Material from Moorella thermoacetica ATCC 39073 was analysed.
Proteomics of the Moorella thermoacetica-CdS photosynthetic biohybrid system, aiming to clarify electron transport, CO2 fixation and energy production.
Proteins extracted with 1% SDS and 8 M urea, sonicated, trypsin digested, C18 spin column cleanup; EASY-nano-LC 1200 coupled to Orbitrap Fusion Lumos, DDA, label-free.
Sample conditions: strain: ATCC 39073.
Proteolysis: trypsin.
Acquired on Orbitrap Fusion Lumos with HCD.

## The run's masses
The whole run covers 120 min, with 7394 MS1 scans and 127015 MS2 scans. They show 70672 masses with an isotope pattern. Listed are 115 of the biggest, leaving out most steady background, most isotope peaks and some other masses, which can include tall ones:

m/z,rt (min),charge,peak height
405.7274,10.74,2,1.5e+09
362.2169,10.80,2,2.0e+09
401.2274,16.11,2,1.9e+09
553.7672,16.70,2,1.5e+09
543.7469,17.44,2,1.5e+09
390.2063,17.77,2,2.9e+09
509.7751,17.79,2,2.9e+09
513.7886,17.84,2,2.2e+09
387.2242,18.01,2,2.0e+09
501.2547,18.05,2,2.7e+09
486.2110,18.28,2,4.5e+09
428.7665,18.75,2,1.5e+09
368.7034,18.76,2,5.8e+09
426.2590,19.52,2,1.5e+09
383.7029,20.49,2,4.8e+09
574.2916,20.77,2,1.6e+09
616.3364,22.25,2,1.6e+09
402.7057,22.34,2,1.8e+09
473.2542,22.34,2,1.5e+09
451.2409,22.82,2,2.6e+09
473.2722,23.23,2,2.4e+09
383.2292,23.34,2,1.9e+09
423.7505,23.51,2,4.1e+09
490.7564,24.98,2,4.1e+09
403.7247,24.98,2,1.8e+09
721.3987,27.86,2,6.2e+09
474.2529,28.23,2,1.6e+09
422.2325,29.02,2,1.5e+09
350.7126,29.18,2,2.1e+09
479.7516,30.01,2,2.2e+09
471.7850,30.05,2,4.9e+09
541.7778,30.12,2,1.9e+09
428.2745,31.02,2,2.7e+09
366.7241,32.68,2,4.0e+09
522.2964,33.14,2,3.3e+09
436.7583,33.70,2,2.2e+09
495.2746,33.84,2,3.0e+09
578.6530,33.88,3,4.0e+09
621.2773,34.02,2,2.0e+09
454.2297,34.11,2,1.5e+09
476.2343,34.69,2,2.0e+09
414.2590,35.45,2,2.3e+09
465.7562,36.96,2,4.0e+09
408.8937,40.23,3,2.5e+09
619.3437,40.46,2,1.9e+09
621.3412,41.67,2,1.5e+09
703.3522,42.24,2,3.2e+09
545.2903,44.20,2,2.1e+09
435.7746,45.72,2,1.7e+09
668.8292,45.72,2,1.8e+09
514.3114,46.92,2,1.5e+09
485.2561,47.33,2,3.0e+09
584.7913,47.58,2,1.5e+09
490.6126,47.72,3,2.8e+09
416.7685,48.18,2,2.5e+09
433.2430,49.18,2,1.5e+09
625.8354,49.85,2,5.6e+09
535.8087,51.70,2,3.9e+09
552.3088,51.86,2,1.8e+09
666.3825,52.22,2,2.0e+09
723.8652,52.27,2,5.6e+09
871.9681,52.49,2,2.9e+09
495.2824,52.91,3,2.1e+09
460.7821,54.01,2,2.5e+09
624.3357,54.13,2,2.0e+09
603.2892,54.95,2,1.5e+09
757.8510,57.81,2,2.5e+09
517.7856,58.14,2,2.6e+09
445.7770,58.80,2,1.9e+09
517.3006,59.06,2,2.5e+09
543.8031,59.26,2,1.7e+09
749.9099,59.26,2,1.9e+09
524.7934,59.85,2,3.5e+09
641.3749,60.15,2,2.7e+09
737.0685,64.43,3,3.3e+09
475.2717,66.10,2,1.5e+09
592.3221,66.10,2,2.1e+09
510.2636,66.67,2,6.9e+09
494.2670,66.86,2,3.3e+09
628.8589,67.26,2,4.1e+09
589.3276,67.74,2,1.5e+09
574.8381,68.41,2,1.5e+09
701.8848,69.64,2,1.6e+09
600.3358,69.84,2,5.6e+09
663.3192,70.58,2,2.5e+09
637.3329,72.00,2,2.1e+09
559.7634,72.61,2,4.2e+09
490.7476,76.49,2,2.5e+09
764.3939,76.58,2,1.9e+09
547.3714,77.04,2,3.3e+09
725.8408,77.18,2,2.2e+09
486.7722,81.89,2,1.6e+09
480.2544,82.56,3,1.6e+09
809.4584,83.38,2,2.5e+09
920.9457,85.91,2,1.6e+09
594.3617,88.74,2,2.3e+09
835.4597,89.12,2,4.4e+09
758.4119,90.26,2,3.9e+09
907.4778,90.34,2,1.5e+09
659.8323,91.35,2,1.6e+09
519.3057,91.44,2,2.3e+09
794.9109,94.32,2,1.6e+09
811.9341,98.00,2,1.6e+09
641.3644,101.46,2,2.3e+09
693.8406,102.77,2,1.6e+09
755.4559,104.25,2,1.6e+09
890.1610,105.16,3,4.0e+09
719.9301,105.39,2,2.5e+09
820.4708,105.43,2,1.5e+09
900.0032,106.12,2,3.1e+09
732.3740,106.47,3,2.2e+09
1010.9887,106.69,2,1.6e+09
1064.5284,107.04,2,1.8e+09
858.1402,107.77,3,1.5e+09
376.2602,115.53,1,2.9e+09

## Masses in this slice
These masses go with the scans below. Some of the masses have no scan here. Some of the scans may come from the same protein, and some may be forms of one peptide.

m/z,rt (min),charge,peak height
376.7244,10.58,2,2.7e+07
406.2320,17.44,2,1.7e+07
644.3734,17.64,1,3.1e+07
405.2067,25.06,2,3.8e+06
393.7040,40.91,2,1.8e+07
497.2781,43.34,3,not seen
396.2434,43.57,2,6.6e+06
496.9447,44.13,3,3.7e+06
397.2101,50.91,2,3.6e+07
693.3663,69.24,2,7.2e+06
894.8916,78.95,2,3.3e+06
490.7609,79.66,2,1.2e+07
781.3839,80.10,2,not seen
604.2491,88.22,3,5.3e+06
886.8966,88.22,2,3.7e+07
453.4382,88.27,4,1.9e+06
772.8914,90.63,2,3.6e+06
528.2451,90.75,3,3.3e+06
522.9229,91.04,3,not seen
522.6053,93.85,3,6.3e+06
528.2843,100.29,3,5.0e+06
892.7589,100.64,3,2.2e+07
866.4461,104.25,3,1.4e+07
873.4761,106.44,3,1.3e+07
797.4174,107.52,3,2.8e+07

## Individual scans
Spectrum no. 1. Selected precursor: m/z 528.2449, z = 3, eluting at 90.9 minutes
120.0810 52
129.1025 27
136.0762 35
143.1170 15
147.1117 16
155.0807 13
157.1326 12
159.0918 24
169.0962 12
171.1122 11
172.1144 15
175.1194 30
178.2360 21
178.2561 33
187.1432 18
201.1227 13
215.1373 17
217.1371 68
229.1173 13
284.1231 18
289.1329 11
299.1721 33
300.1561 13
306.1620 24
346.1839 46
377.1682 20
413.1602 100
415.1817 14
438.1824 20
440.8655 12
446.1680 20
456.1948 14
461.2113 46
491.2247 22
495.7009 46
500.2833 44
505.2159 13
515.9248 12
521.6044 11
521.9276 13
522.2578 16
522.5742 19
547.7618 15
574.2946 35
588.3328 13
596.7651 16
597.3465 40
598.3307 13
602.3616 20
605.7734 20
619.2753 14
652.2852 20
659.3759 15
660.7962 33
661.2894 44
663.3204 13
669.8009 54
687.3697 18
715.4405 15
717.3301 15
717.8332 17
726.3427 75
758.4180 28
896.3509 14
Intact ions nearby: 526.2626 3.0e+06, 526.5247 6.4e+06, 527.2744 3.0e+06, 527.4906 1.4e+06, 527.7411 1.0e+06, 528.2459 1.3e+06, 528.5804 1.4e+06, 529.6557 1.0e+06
Possible identities:
1. MLQEAVDALIDNGR with a calcium ion in place of two protons (+37.947 Da) (unlocalised) (0.90)
Source protein: DNA-directed RNA polymerase subunit beta' (rpoC, Q2RFP0)
Identified fragments: 175.1194 y1, 217.1371 a2, 300.1561 internal EAV, 346.1839 y3, 456.1948 y8(2+), 461.2113 y4, 522.5742 precursor-NH3(3+), 574.2946 y5, 596.7651 y11-H2O(2+), 605.7734 y11(2+), 660.7962 y12-H2O(2+), 661.2894 y12-NH3(2+), 669.8009 y12(2+), 717.8332 y13-NH3(2+), 726.3427 y13(2+), 758.4180 y7, 896.3509 b8

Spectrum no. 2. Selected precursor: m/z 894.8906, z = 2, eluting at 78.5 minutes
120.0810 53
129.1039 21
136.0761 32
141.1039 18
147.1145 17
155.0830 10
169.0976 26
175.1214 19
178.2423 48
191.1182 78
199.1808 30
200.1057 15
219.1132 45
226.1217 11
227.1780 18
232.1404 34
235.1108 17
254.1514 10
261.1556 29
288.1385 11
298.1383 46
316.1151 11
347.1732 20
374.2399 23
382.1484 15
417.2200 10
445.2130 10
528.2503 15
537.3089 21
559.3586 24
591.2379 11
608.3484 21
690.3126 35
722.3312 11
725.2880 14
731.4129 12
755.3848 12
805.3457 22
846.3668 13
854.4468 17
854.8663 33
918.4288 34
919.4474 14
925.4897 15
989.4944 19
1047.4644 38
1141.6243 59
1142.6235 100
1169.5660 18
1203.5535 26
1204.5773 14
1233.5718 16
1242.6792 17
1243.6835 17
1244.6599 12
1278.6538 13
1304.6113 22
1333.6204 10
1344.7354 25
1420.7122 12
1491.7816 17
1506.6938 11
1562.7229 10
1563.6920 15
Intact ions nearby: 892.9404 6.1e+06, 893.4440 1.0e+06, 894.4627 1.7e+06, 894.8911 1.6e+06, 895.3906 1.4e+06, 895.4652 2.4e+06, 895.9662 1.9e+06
Possible identities:
1. AFSSYDEAYM(ox)AYLNK (0.99)
Source protein: DNA-directed RNA polymerase subunit beta' (rpoC, Q2RFP0)
Identified fragments: 120.0810 Imm-F, 129.1039 y1-H2O, 136.0761 Imm-Y, 147.1145 y1, 191.1182 a2, 219.1132 b2, 261.1556 y2, 288.1385 b3-H2O, 316.1151 internal DEA, 374.2399 y3, 382.1484 internal AYM(ox), 537.3089 y4, 608.3484 y5, 690.3126 y11-NH3(2+), 755.3848 y6, 854.4468 y7-CH4SO, 918.4288 y7, 925.4897 y8-CH4SO, 989.4944 y8, 1169.5660 y10-CH4SO, 1233.5718 y10, 1506.6938 y13-CH4SO

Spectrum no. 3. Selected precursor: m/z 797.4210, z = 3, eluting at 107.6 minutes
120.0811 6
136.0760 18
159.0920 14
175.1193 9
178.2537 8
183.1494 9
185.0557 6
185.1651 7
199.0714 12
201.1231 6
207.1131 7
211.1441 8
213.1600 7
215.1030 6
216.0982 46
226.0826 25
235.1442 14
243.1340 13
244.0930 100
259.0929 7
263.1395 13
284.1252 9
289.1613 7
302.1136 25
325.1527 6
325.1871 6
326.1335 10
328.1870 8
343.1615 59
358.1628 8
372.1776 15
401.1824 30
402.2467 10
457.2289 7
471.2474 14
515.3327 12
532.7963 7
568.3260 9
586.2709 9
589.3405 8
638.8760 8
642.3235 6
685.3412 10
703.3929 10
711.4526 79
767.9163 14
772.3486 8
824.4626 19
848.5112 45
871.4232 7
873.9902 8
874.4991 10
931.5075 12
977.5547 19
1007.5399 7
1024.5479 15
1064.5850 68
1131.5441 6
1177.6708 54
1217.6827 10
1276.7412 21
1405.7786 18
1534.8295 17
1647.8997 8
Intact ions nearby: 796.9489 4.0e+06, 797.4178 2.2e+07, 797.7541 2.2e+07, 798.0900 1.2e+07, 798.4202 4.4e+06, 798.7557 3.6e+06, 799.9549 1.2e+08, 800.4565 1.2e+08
Possible identities:
1. NEVWDVLEEVISEHPVLLNR (0.99)
Source protein: DNA-directed RNA polymerase subunit beta' (rpoC, Q2RFP0)
Identified fragments: 159.0920 Imm-W, 175.1193 y1, 185.1651 internal VL-CO, 201.1231 internal IS, 213.1600 internal VL, 215.1030 internal DV, 216.0982 a2, 226.0826 b2-H2O, 243.1340 internal LE, 244.0930 b2, 259.0929 internal EE, 289.1613 y2, 302.1136 internal WD, 325.1527 b3-H2O, 326.1335 b3-NH3, 328.1870 internal DVL, 343.1615 b3, 358.1628 internal EEV, 372.1776 internal LEE, 401.1824 internal VWD, 402.2467 y3, 457.2289 internal DVLE, 471.2474 internal VLEE, 515.3327 y4, 532.7963 y9(2+), 589.3405 y10(2+), 638.8760 y11(2+), 703.3929 y12(2+), 711.4526 y6, 767.9163 y13(2+), 824.4626 y14(2+), 848.5112 y7, 873.9902 y15(2+), 874.4991 y15(2+) iso1, 931.5075 y16(2+), 977.5547 y8, 1024.5479 y17(2+), 1064.5850 y9, 1177.6708 y10, 1276.7412 y11, 1405.7786 y12, 1534.8295 y13, 1647.8997 y14

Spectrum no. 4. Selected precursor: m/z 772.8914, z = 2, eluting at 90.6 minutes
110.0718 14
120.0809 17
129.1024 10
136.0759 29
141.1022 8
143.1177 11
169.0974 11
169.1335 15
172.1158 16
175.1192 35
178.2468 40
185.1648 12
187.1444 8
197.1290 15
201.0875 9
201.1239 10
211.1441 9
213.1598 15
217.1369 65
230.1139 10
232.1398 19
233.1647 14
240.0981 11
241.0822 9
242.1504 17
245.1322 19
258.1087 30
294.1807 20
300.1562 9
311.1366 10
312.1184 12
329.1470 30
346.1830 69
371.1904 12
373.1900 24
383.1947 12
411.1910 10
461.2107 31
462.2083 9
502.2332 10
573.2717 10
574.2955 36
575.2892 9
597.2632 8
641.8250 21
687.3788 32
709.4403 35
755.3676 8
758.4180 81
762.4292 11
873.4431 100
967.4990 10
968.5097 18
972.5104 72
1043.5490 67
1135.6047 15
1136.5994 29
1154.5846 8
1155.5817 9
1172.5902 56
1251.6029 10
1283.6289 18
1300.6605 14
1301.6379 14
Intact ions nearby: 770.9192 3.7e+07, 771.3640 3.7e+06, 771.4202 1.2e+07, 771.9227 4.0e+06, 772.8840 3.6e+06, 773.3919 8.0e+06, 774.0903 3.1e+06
Relative to scan 1, this peptide measures about 37.94 Da lighter. Shared peaks include that scan's y1, y3, y4, y5 and y7.
Possible identities:
1. MLQEAVDALIDNGR (0.99)
Source protein: DNA-directed RNA polymerase subunit beta' (rpoC, Q2RFP0)
Identified fragments: 175.1192 y1, 201.0875 internal EA, 217.1369 a2, 230.1139 internal QE-CO, 232.1398 y2, 240.0981 internal QE-H2O, 242.1504 internal LQ, 245.1322 b2, 258.1087 internal QE, 300.1562 internal EAV, 311.1366 internal QEA-H2O, 329.1470 internal QEA, 346.1830 y3, 371.1904 internal LQE, 373.1900 b3, 461.2107 y4, 502.2332 b4, 573.2717 b5, 574.2955 y5, 641.8250 y12-H2O(2+), 687.3788 y6, 758.4180 y7, 873.4431 y8, 972.5104 y9, 1043.5490 y10, 1154.5846 y11-H2O, 1155.5817 y11-H2O iso1, 1172.5902 y11, 1283.6289 y12-NH3, 1300.6605 y12

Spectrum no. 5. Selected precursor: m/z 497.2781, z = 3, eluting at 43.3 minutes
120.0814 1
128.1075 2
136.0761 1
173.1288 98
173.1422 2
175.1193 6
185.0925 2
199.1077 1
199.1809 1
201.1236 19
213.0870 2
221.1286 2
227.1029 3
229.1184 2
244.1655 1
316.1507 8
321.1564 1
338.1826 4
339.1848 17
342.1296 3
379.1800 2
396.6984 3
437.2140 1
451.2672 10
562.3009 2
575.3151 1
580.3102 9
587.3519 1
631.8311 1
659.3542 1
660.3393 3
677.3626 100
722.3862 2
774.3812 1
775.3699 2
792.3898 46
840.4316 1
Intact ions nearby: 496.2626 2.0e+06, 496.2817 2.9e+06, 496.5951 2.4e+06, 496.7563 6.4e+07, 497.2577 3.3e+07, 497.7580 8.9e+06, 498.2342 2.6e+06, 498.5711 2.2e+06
Possible identities:
1. LLMMAAHHILNPK selected as M+1 (0.35)
Source protein: DNA-directed RNA polymerase subunit beta' (rpoC, Q2RFP0), if the peptide is right
Identified fragments: 199.1809 a2, 244.1655 y2, 631.8311 y11(2+)

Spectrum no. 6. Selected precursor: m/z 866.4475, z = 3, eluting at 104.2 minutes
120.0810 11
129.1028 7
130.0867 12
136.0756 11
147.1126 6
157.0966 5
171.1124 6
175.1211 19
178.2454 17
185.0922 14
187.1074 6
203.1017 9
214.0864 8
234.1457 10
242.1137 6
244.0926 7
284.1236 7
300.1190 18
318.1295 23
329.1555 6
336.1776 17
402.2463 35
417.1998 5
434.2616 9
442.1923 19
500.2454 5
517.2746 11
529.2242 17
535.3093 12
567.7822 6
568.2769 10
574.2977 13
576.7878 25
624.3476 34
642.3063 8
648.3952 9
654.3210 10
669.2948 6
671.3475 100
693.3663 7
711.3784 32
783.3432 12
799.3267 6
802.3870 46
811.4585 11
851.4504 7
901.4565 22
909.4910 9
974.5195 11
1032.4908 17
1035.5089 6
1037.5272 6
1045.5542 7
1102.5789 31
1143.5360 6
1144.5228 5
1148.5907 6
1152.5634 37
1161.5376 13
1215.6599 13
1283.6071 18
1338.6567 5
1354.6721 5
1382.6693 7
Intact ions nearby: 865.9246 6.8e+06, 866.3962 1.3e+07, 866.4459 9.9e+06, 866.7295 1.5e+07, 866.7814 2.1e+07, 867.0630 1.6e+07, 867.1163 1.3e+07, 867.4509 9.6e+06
Possible identities:
1. DGRPVVSPTQDMVLGAYYLTTVSK (0.99)
Source protein: DNA-directed RNA polymerase subunit beta' (rpoC, Q2RFP0)
Identified fragments: 129.1028 y1-H2O, 130.0867 y1-NH3, 136.0756 Imm-Y, 147.1126 y1, 234.1457 y2, 329.1555 b3, 434.2616 y4, 442.1923 internal PTQD, 535.3093 y5, 567.7822 b11-H2O(2+), 568.2769 b11-NH3(2+), 576.7878 b11(2+), 624.3476 b6, 642.3063 b12(2+), 648.3952 y6, 693.3663 b7-H2O, 711.3784 b7, 811.4585 y7, 909.4910 b9, 974.5195 y8, 1037.5272 b10, 1045.5542 y9, 1102.5789 y10, 1152.5634 b11, 1215.6599 y11, 1283.6071 b12, 1354.6721 a13, 1382.6693 b13

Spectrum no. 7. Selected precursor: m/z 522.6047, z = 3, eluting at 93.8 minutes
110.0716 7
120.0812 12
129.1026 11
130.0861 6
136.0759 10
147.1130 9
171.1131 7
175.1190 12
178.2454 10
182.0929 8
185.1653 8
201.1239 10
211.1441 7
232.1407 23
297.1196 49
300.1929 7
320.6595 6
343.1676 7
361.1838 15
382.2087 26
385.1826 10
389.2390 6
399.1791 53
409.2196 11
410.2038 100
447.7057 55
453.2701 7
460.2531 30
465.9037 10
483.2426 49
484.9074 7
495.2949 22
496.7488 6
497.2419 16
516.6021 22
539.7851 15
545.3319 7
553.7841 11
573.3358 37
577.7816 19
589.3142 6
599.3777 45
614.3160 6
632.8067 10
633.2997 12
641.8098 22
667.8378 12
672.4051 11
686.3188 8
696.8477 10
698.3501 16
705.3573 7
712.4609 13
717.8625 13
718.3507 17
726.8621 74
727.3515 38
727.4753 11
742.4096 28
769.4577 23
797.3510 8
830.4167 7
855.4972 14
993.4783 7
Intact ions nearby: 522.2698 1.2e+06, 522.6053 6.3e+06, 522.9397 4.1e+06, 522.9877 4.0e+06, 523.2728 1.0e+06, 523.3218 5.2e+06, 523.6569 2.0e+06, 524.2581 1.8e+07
Possible identities:
1. LGIQAFEPVLVEGR with a calcium ion in place of two protons (+37.947 Da) (unlocalised) (0.90)
Source protein: DNA-directed RNA polymerase subunit beta' (rpoC, Q2RFP0)
Identified fragments: 120.0812 Imm-F, 171.1131 b2, 175.1190 y1, 232.1407 y2, 361.1838 y3, 460.2531 y4, 465.9037 y12(3+), 484.9074 y13(3+), 516.6021 precursor-H2O(3+), 573.3358 y5, 577.7816 y10(2+), 632.8067 y11-H2O(2+), 633.2997 y11-NH3(2+), 641.8098 y11(2+), 672.4051 y6, 698.3501 y12(2+), 717.8625 y13-H2O(2+), 718.3507 y13-NH3(2+), 726.8621 y13(2+), 769.4577 y7, 797.3510 b7, 993.4783 b9

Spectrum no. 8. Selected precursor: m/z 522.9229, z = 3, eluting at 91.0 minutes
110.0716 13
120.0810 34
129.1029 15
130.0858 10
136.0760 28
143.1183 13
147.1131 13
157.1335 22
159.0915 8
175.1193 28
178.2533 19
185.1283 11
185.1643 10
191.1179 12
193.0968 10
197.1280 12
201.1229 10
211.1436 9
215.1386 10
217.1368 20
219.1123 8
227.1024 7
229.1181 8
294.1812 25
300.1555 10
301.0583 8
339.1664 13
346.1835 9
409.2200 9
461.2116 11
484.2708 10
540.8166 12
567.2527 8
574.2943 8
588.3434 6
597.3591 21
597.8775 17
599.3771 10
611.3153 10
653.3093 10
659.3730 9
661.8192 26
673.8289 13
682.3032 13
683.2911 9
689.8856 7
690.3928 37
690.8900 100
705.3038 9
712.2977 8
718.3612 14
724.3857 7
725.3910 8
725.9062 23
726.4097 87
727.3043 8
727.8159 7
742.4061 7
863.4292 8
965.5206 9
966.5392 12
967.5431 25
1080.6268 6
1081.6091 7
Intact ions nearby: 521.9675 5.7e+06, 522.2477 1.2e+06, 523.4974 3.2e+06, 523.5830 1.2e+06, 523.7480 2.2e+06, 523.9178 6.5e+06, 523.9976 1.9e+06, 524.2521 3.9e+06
Possible identities:
1. MLQEAVDALIDNGR, carrying a sodium ion in place of a proton (+21.982 Da) at an undetermined site (0.40)
Source protein: DNA-directed RNA polymerase subunit beta' (rpoC, Q2RFP0), if the peptide is right
Identified fragments: 175.1193 y1, 217.1368 a2, 346.1835 y3, 461.2116 y4, 574.2943 y5, 653.3093 y12-NH3(2+), 661.8192 y12(2+), 718.3612 y13(2+)

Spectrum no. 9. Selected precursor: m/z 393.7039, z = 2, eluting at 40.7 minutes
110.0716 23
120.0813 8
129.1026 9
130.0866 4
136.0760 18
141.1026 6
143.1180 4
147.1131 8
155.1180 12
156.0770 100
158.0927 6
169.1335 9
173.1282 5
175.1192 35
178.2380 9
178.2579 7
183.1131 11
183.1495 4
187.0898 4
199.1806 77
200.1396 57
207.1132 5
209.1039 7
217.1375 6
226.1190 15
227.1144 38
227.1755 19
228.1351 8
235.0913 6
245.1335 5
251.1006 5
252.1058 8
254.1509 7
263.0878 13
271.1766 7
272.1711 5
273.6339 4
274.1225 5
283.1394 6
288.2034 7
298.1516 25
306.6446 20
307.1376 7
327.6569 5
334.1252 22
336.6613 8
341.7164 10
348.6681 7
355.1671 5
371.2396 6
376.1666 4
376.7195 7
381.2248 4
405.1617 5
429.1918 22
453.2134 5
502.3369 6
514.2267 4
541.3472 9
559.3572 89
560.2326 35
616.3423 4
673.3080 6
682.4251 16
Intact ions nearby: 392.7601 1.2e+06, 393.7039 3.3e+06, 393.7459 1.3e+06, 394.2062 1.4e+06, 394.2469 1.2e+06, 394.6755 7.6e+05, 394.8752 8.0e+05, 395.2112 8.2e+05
Possible identities:
1. LLMMAAH (0.99)
Source protein: DNA-directed RNA polymerase subunit beta' (rpoC, Q2RFP0)
Identified fragments: 110.0716 Imm-H, 156.0770 y1, 199.1806 a2, 209.1039 y2-H2O, 227.1144 y2, 227.1755 b2, 274.1225 internal MAA, 298.1516 y3, 334.1252 internal MMA, 405.1617 internal MMAA, 429.1918 y4, 560.2326 y5

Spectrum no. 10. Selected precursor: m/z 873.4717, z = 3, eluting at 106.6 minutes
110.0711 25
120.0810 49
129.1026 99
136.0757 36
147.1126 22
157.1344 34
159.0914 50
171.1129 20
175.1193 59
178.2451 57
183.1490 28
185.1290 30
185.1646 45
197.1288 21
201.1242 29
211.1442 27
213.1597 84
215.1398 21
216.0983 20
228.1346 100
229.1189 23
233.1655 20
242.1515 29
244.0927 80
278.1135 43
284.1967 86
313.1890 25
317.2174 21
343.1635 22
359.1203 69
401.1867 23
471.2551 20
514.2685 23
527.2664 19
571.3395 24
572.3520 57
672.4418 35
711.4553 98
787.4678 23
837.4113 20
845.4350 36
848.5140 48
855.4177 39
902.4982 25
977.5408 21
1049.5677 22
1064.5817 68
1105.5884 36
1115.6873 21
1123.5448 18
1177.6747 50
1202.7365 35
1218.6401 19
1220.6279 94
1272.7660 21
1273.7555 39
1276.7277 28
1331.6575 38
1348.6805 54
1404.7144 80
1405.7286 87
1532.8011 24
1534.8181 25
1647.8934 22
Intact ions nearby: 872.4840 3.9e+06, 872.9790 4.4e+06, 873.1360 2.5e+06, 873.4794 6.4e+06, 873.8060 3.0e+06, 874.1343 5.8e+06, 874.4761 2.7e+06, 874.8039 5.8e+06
Possible identities:
1. VKNEVWDVLEEVISEHPVLLNR selected as M+1 (0.90)
Source protein: DNA-directed RNA polymerase subunit beta' (rpoC, Q2RFP0)
Identified fragments: 110.0711 Imm-H, 159.0914 Imm-W, 175.1193 y1, 211.1442 b2-NH3, 471.2551 b4, 514.2685 internal WDVL, 711.4553 y6, 848.5140 y7, 977.5408 y8, 1064.5817 y9, 1177.6747 y10, 1276.7277 y11, 1534.8181 y13, 1647.8934 y14

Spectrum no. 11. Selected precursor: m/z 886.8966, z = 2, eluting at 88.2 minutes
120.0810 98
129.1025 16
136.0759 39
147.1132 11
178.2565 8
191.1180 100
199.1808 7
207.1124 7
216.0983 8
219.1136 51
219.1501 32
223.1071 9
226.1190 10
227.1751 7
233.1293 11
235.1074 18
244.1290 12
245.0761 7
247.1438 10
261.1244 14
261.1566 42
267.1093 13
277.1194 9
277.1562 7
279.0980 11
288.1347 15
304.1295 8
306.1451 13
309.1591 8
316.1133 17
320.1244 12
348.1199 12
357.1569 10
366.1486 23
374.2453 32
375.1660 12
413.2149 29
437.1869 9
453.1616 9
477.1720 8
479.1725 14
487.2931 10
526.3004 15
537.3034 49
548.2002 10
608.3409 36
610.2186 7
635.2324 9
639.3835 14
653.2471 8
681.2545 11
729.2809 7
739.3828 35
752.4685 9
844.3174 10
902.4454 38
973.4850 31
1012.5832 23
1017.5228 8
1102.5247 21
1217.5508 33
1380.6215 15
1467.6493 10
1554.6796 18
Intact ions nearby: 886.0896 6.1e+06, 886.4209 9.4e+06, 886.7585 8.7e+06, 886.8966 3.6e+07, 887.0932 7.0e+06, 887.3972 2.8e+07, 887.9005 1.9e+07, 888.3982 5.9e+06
Relative to scan 2, this peptide measures about 15.99 Da lighter. The peaks in common include scan 2's b2, y1, y2, y4 and y5. Shifted by that mass: that scan's y6 to 739.3828, y7 to 902.4454, y8 to 973.4850.
Possible identities:
1. AFSSYDEAYMAYLNK (0.99)
Source protein: DNA-directed RNA polymerase subunit beta' (rpoC, Q2RFP0)
Identified fragments: 120.0810 Imm-F, 129.1025 y1-H2O, 136.0759 Imm-Y, 147.1132 y1, 191.1180 a2, 207.1124 internal FS-CO, 219.1136 b2, 235.1074 internal FS, 244.1290 y2-NH3, 245.0761 internal DE, 261.1566 y2, 277.1562 internal YL, 279.0980 internal YD, 288.1347 b3-H2O, 306.1451 b3, 316.1133 internal DEA, 366.1486 internal AYM, 375.1660 b4-H2O, 437.1869 internal AYMA, 453.1616 internal SSYD, 537.3034 y4, 608.3409 y5, 739.3828 y6, 902.4454 y7, 973.4850 y8, 1102.5247 y9, 1217.5508 y10, 1380.6215 y11, 1467.6493 y12, 1554.6796 y13

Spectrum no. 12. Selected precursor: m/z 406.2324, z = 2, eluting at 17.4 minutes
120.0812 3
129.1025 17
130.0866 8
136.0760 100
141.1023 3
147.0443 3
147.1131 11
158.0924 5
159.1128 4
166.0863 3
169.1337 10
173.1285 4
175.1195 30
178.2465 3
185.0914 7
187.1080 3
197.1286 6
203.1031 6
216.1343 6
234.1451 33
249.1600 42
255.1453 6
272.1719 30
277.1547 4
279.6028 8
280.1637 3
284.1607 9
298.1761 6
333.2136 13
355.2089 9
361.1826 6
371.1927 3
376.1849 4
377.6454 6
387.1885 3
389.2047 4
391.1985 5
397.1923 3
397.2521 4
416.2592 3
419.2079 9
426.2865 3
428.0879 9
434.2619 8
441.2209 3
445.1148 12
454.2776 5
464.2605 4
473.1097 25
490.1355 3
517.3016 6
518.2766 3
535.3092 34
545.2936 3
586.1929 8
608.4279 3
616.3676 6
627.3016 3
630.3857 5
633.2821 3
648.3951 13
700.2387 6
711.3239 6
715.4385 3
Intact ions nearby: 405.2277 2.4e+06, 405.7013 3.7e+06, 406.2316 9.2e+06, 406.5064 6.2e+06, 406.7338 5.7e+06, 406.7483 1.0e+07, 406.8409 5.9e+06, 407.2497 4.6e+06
Against scan 6, this peptide measures about 1785.87 Da lighter. Recurring here: that scan's y1, y2, y4, y5 and y6.
Possible identities:
1. YLTTVSK (0.99)
Source protein: DNA-directed RNA polymerase subunit beta' (rpoC, Q2RFP0)
Identified fragments: 129.1025 y1-H2O, 130.0866 y1-NH3, 136.0760 Imm-Y, 147.1131 y1, 159.1128 internal VS-CO, 185.0914 internal TT-H2O, 187.1080 internal VS, 203.1031 internal TT, 216.1343 y2-H2O, 234.1451 y2, 249.1600 a2, 277.1547 b2, 333.2136 y3, 389.2047 internal TTVS, 434.2619 y4, 517.3016 y5-H2O, 535.3092 y5, 630.3857 y6-H2O, 648.3951 y6

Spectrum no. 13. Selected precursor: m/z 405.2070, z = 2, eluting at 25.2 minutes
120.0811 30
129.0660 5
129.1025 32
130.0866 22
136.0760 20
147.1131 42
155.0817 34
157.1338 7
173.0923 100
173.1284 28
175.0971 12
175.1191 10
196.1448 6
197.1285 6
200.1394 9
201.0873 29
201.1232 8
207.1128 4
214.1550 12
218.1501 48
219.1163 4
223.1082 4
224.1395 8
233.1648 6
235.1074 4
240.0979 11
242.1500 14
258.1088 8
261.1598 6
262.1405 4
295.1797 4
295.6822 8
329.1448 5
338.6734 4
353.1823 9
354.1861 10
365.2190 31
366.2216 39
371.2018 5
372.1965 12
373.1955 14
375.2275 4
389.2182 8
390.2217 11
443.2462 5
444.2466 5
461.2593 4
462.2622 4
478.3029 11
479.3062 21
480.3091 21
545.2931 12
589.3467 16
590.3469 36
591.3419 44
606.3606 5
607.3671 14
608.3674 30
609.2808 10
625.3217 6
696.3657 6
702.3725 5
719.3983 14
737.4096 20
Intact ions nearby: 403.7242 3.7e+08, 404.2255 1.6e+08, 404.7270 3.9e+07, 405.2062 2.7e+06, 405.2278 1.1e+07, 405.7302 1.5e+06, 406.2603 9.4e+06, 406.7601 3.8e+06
Possible identities:
1. SLSDM(ox)LK (0.80)
Source protein: DNA-directed RNA polymerase subunit beta' (rpoC, Q2RFP0), if the peptide is right
Identified fragments: 129.1025 y1-H2O, 130.0866 y1-NH3, 147.1131 y1, 173.1284 a2, 201.1232 b2, 353.1823 y6-NH3(2+), 545.2931 y5-CH4SO, 609.2808 y5
Probably co-isolated: AEQLFAK (2+), giving 201.0873 b2, 218.1501 y2, 329.1448 b3, 365.2190 y3, 478.3029 y4, 606.3606 y5

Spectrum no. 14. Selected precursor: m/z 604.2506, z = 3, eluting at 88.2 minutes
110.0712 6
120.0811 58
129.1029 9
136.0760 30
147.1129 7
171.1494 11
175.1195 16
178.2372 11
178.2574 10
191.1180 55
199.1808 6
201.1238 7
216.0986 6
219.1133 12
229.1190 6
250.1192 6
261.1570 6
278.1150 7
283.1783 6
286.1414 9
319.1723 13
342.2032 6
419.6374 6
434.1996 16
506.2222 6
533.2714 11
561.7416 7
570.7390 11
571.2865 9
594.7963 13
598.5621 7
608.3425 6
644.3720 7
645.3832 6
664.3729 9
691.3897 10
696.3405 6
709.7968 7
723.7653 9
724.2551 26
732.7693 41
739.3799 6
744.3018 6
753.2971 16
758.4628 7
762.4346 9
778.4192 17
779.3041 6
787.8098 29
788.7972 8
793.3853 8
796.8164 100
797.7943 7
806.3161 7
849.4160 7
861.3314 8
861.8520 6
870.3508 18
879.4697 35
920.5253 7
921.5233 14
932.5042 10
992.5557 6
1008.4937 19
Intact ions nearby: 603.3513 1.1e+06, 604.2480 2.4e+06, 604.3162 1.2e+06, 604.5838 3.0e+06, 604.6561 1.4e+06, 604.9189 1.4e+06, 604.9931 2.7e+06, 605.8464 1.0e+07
Compared with scan 11, this peptide measures about 37.95 Da heavier. Shared peaks include that scan's b2, y1, y2, y5 and y6.
Possible identities:
1. AFSSYDEAYMAYLNK + a potassium ion in place of a proton (+37.956 Da) (site open) (0.90)
Source protein: DNA-directed RNA polymerase subunit beta' (rpoC, Q2RFP0)
Identified fragments: 120.0811 Imm-F, 129.1029 y1-H2O, 136.0760 Imm-Y, 147.1129 y1, 191.1180 a2, 219.1133 b2, 261.1570 y2, 561.7416 y9-H2O(2+), 570.7390 y9(2+), 608.3425 y5, 709.7968 y11(2+), 739.3799 y6, 744.3018 y12-H2O(2+), 753.2971 y12(2+), 787.8098 y13-H2O(2+), 796.8164 y13(2+), 861.8520 y14-NH3(2+), 870.3508 y14(2+)

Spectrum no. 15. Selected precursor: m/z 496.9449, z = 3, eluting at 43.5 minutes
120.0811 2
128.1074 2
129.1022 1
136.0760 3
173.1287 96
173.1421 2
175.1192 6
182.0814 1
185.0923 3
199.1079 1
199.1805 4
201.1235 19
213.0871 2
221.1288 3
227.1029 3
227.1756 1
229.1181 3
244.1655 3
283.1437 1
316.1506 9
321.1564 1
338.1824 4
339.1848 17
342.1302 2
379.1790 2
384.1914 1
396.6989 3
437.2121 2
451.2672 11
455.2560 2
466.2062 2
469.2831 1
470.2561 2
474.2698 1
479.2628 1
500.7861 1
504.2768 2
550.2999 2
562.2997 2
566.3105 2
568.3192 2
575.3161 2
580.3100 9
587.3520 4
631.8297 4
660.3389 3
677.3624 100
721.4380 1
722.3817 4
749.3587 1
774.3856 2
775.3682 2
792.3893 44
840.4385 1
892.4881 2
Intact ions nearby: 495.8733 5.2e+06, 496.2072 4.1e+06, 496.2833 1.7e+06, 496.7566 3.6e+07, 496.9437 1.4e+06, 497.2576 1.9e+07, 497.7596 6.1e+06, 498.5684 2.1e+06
Possible identities:
1. LLMMAAHHILNPK (0.90)
Source protein: DNA-directed RNA polymerase subunit beta' (rpoC, Q2RFP0)
Identified fragments: 129.1022 y1-H2O, 199.1805 a2, 227.1756 b2, 244.1655 y2, 500.7861 y9(2+), 566.3105 b10(2+), 631.8297 y11(2+), 721.4380 y6
Probably co-isolated: SIDPELYR (2+), giving 175.1192 y1, 201.1235 b2, 316.1506 b3, 338.1824 y2, 451.2672 y3, 580.3100 y4, 677.3624 y5, 792.3893 y6

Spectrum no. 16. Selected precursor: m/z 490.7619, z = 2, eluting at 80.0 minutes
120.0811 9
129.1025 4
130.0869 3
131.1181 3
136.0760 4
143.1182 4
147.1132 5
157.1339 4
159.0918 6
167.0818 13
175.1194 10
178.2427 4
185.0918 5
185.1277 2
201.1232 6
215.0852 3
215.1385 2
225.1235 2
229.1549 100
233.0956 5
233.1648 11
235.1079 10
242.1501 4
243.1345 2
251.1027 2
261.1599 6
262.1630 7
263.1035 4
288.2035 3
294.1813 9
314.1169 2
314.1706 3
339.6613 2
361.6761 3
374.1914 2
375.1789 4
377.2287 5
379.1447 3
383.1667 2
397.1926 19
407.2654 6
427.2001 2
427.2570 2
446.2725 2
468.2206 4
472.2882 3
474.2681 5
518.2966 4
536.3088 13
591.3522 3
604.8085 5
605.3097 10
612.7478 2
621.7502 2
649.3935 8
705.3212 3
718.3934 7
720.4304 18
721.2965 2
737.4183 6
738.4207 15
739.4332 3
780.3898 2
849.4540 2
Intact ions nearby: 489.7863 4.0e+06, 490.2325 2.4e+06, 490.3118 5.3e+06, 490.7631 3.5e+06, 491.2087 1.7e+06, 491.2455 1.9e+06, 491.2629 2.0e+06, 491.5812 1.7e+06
Possible identities:
1. EMALELFK (0.99)
Source protein: DNA-directed RNA polymerase subunit beta' (rpoC, Q2RFP0)
Identified fragments: 120.0811 Imm-F, 129.1025 y1-H2O, 130.0869 y1-NH3, 147.1132 y1, 233.0956 a2, 294.1813 y2, 314.1169 b3-H2O, 407.2654 y3, 427.2001 b4-H2O, 518.2966 y4-H2O, 536.3088 y4, 649.3935 y5, 720.4304 y6

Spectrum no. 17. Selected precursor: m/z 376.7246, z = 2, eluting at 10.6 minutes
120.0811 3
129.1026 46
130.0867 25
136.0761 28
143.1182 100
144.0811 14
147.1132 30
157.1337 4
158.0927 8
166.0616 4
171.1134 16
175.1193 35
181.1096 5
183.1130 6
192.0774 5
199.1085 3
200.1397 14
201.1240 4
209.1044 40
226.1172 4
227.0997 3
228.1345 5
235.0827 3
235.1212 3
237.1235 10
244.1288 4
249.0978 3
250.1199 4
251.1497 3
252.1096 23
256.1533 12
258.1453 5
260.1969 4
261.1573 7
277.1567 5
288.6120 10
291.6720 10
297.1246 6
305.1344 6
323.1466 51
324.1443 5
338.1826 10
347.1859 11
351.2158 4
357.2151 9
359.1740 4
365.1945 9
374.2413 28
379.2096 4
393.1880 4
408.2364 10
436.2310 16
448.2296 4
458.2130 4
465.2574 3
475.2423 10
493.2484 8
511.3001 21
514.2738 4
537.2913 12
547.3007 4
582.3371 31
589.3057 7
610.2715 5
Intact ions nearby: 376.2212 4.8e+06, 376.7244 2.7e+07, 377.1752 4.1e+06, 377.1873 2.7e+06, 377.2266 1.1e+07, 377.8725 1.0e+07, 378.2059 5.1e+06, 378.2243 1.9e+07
Possible identities:
1. GLAHNIK (0.99)
Source protein: DNA-directed RNA polymerase subunit beta' (rpoC, Q2RFP0)
Identified fragments: 129.1026 y1-H2O, 130.0867 y1-NH3, 143.1182 a2, 147.1132 y1, 171.1134 b2, 256.1533 y4(2+), 260.1969 y2, 291.6720 y5(2+), 323.1466 internal AHN, 351.2158 a4, 357.2151 y3-NH3, 365.1945 internal HNI, 374.2413 y3, 379.2096 b4, 436.2310 internal LAHN, 465.2574 a5, 475.2423 b5-H2O, 493.2484 b5, 511.3001 y4, 582.3371 y5, 589.3057 b6-NH3

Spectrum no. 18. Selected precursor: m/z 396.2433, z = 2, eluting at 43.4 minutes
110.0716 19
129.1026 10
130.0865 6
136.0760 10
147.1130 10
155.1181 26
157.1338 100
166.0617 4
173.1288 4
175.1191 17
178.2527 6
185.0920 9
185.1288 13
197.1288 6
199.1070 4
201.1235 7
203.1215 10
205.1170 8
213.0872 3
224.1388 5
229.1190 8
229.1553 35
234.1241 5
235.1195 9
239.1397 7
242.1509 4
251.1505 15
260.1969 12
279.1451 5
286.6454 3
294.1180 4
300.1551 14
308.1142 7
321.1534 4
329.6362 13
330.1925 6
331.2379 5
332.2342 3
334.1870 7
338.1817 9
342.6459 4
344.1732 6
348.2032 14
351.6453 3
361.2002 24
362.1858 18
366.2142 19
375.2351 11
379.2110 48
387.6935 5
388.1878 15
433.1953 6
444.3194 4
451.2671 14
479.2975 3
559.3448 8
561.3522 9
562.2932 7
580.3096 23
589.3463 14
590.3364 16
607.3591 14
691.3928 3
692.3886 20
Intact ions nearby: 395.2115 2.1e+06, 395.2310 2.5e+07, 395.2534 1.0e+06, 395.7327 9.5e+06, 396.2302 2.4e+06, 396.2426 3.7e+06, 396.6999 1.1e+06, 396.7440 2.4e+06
Possible identities:
1. AIQIHPL (0.95)
Source protein: DNA-directed RNA polymerase subunit beta' (rpoC, Q2RFP0)
Identified fragments: 110.0716 Imm-H, 157.1338 a2, 185.1288 b2, 229.1553 y2, 348.2032 y3-H2O, 366.2142 y3, 379.2110 internal QIH, 479.2975 y4, 590.3364 y5-NH3, 607.3591 y5

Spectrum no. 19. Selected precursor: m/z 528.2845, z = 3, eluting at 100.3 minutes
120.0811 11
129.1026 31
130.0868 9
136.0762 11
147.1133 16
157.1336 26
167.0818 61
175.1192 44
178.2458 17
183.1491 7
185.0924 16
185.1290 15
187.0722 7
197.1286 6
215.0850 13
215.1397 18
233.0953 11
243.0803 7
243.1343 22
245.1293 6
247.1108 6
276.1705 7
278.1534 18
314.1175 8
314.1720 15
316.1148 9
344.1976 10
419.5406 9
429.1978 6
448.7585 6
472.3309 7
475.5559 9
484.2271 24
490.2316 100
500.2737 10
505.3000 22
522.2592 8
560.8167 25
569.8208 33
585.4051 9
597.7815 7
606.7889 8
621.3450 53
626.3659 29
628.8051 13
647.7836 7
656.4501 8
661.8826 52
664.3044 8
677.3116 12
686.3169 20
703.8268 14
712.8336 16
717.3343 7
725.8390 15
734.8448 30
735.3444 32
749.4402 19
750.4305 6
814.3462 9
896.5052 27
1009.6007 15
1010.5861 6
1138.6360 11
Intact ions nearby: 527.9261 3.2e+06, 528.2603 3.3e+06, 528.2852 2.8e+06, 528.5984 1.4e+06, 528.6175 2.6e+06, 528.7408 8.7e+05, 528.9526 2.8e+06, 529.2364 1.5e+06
Against scan 16, this peptide measures about 602.32 Da heavier. The peaks in common include that scan's y1. Moved by the same mass: scan 16's y2 to 896.5052 (y7 here), y3 to 1009.6007 (y8 here), y4 to 1138.6360 (y9 here).
Possible identities:
1. EMALELFKPFVMK (0.99)
Source protein: DNA-directed RNA polymerase subunit beta' (rpoC, Q2RFP0)
Identified fragments: 120.0811 Imm-F, 129.1026 y1-H2O, 130.0868 y1-NH3, 147.1133 y1, 233.0953 a2, 243.0803 b2-H2O, 278.1534 y2, 314.1175 b3-H2O, 314.1720 internal ALE, 344.1976 internal PFV, 448.7585 y7(2+), 505.3000 y8(2+), 560.8167 y9-H2O(2+), 569.8208 y9(2+), 621.3450 y5, 626.3659 y10(2+), 661.8826 y11(2+), 749.4402 y6, 896.5052 y7, 1009.6007 y8, 1138.6360 y9

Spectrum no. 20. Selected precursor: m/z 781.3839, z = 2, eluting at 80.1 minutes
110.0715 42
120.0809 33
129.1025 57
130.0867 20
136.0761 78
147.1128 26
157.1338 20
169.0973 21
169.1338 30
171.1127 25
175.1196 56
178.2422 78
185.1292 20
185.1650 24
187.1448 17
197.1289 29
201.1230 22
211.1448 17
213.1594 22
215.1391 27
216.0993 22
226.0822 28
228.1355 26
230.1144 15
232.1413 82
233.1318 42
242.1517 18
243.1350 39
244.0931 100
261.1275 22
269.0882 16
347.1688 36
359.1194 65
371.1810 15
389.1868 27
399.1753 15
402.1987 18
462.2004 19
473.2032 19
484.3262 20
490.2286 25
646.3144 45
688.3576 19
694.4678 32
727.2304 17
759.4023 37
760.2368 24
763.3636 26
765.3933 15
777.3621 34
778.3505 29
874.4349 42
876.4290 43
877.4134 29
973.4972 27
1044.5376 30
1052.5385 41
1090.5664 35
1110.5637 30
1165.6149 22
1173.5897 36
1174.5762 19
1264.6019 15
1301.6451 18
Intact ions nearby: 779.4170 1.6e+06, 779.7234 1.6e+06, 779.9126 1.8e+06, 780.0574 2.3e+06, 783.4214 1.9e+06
Possible identities:
1. M(ox)LQEAVDALIDN(deam)GR (0.99)
Source protein: DNA-directed RNA polymerase subunit beta' (rpoC, Q2RFP0)
Identified fragments: 175.1196 y1, 197.1289 b2-CH4SO, 232.1413 y2, 233.1318 a2, 261.1275 b2, 347.1688 y3, 389.1868 b3, 462.2004 y4, 759.4023 y7, 874.4349 y8, 973.4972 y9, 1044.5376 y10, 1173.5897 y11, 1301.6451 y12

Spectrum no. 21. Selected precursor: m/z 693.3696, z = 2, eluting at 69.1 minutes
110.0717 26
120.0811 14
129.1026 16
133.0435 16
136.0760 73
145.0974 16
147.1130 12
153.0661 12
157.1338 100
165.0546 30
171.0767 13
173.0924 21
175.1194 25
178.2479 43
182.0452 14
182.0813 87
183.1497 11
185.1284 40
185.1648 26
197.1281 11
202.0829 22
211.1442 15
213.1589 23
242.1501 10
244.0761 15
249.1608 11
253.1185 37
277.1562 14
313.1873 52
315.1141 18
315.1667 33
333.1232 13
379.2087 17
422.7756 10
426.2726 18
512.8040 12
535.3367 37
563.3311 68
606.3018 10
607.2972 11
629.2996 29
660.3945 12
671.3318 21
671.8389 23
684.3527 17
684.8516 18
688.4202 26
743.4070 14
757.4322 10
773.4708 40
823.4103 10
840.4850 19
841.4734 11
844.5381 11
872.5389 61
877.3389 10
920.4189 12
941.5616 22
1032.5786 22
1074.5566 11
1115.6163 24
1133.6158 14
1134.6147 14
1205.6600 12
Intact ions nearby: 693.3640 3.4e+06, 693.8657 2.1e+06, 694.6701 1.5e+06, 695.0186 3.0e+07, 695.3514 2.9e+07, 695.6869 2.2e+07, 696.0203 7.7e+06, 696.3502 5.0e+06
Possible identities:
1. AIQIHPLVC(cam)TAY (0.99)
Source protein: DNA-directed RNA polymerase subunit beta' (rpoC, Q2RFP0)
Identified fragments: 110.0717 Imm-H, 133.0435 Imm-C(cam), 136.0760 Imm-Y, 145.0974 internal TA-CO, 157.1338 a2, 173.0924 internal TA, 182.0813 y1, 183.1497 internal PL-CO, 185.1284 b2, 185.1648 internal LV-CO, 211.1442 internal PL, 213.1589 internal LV, 242.1501 internal IQ, 253.1185 y2, 313.1873 b3, 315.1141 internal C(cam)TA-H2O, 333.1232 internal C(cam)TA, 379.2087 internal QIH, 426.2726 b4, 535.3367 a5, 563.3311 b5, 660.3945 b6, 684.3527 precursor-H2O(2+), 684.8516 precursor-NH3(2+), 773.4708 b7, 823.4103 y7, 844.5381 a8, 872.5389 b8, 1032.5786 b9, 1115.6163 b10-H2O, 1133.6158 b10, 1134.6147 b10 iso1

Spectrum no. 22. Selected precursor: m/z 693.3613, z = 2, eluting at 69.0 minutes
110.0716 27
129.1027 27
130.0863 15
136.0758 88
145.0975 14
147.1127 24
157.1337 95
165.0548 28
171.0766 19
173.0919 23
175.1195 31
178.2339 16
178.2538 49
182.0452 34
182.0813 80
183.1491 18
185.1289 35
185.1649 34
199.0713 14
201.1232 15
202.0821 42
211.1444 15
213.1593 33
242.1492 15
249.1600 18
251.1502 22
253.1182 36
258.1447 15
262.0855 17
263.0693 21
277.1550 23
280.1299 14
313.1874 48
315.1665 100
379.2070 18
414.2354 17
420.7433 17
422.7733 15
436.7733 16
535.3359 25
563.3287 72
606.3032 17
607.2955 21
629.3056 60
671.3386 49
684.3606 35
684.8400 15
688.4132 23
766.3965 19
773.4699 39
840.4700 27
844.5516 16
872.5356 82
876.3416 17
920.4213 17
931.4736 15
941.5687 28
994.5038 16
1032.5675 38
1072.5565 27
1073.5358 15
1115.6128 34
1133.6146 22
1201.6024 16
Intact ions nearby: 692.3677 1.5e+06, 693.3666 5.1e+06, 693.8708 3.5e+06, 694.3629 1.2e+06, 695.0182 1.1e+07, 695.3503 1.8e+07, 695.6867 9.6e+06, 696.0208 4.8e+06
Same precursor as scan 21 and at about the same time. The peaks in common include that scan's b3, b5, b7, b8, b9, b10, y1 and y2.
Possible identities:
1. AIQIHPLVC(cam)TAY (0.90)
Source protein: DNA-directed RNA polymerase subunit beta' (rpoC, Q2RFP0)
Identified fragments: 110.0716 Imm-H, 136.0758 Imm-Y, 145.0975 internal TA-CO, 157.1337 a2, 173.0919 internal TA, 182.0813 y1, 183.1491 internal PL-CO, 185.1289 b2, 185.1649 internal LV-CO, 211.1444 internal PL, 213.1593 internal LV, 242.1492 internal IQ, 251.1502 internal IH, 253.1182 y2, 262.0855 internal C(cam)T, 313.1874 b3, 379.2070 internal QIH, 436.7733 b8(2+), 535.3359 a5, 563.3287 b5, 684.3606 precursor-H2O(2+), 773.4699 b7, 872.5356 b8, 1032.5675 b9, 1073.5358 y9, 1115.6128 b10-H2O, 1133.6146 b10, 1201.6024 y10

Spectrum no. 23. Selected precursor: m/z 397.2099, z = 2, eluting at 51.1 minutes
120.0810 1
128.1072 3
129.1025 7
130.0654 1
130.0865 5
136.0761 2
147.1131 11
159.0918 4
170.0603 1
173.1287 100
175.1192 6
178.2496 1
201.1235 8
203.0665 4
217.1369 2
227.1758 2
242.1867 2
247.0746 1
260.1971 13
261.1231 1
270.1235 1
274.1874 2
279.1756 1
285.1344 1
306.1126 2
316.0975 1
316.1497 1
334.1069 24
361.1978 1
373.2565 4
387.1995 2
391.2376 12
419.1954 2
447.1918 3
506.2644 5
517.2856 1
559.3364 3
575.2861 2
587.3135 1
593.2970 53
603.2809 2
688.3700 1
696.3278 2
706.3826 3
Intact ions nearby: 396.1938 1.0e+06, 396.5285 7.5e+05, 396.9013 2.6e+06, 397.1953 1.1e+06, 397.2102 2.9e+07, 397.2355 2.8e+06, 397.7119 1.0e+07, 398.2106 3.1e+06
Possible identities:
1. SLSDMLK (0.99)
Source protein: DNA-directed RNA polymerase subunit beta' (rpoC, Q2RFP0)
Identified fragments: 129.1025 y1-H2O, 130.0865 y1-NH3, 147.1131 y1, 173.1287 a2, 201.1235 b2, 203.0665 internal SD, 242.1867 y2-H2O, 247.0746 internal DM, 260.1971 y2, 316.0975 internal SDM-H2O, 316.1497 internal LSD, 334.1069 internal SDM, 391.2376 y3, 447.1918 internal LSDM, 506.2644 y4, 575.2861 y5-H2O, 593.2970 y5, 688.3700 y6-H2O, 706.3826 y6

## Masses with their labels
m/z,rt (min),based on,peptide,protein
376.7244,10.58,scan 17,GLAHNIK,rpoC
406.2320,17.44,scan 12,YLTTVSK,rpoC
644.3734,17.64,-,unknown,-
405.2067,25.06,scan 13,SLSDM(ox)LK (uncertain),"rpoC, if the peptide is right"
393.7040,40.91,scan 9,LLMMAAH,rpoC
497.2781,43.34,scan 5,LLMMAAHHILNPK selected as M+1 (only a guess),"rpoC, if the peptide is right"
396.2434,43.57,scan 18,AIQIHPL,rpoC
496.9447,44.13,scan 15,LLMMAAHHILNPK,rpoC
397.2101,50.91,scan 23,SLSDMLK,rpoC
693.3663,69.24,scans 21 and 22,AIQIHPLVC(cam)TAY,rpoC
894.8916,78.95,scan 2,AFSSYDEAYM(ox)AYLNK,rpoC
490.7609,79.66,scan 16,EMALELFK,rpoC
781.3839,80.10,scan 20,M(ox)LQEAVDALIDN(deam)GR,rpoC
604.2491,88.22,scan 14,AFSSYDEAYMAYLNK with a potassium ion in place of a proton (+37.956 Da) (unlocalised),rpoC
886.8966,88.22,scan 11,AFSSYDEAYMAYLNK,rpoC
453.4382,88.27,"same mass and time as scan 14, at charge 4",AFSSYDEAYMAYLNK with a potassium ion in place of a proton (+37.956 Da) (unlocalised),rpoC
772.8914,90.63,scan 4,MLQEAVDALIDNGR,rpoC
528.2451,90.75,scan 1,MLQEAVDALIDNGR with a calcium ion in place of two protons (+37.947 Da) (unlocalised),rpoC
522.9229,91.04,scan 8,"MLQEAVDALIDNGR, carrying a sodium ion in place of a proton (+21.982 Da) at an undetermined site (only a guess)","rpoC, if the peptide is right"
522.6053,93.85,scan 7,LGIQAFEPVLVEGR with a calcium ion in place of two protons (+37.947 Da) (unlocalised),rpoC
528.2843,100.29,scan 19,EMALELFKPFVMK,rpoC
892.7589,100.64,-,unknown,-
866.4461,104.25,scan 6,DGRPVVSPTQDMVLGAYYLTTVSK,rpoC
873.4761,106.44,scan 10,VKNEVWDVLEEVISEHPVLLNR selected as M+1,rpoC
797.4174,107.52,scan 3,NEVWDVLEEVISEHPVLLNR,rpoC

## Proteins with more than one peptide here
- Scans 1, 2, 3, 4, 6, 7, 9, 10, 11, 12, 14, 15, 16, 17, 18, 19, 20, 21, 22 and 23: 15 peptides of DNA-directed RNA polymerase subunit beta' (rpoC, Q2RFP0). These scans cover residues 287-300, 315-321, 360-372, 378-384, 393-414, 421-446, 471-507 and 515-529 of its 1164 residues. Scans 5, 8 and 13 may belong here too.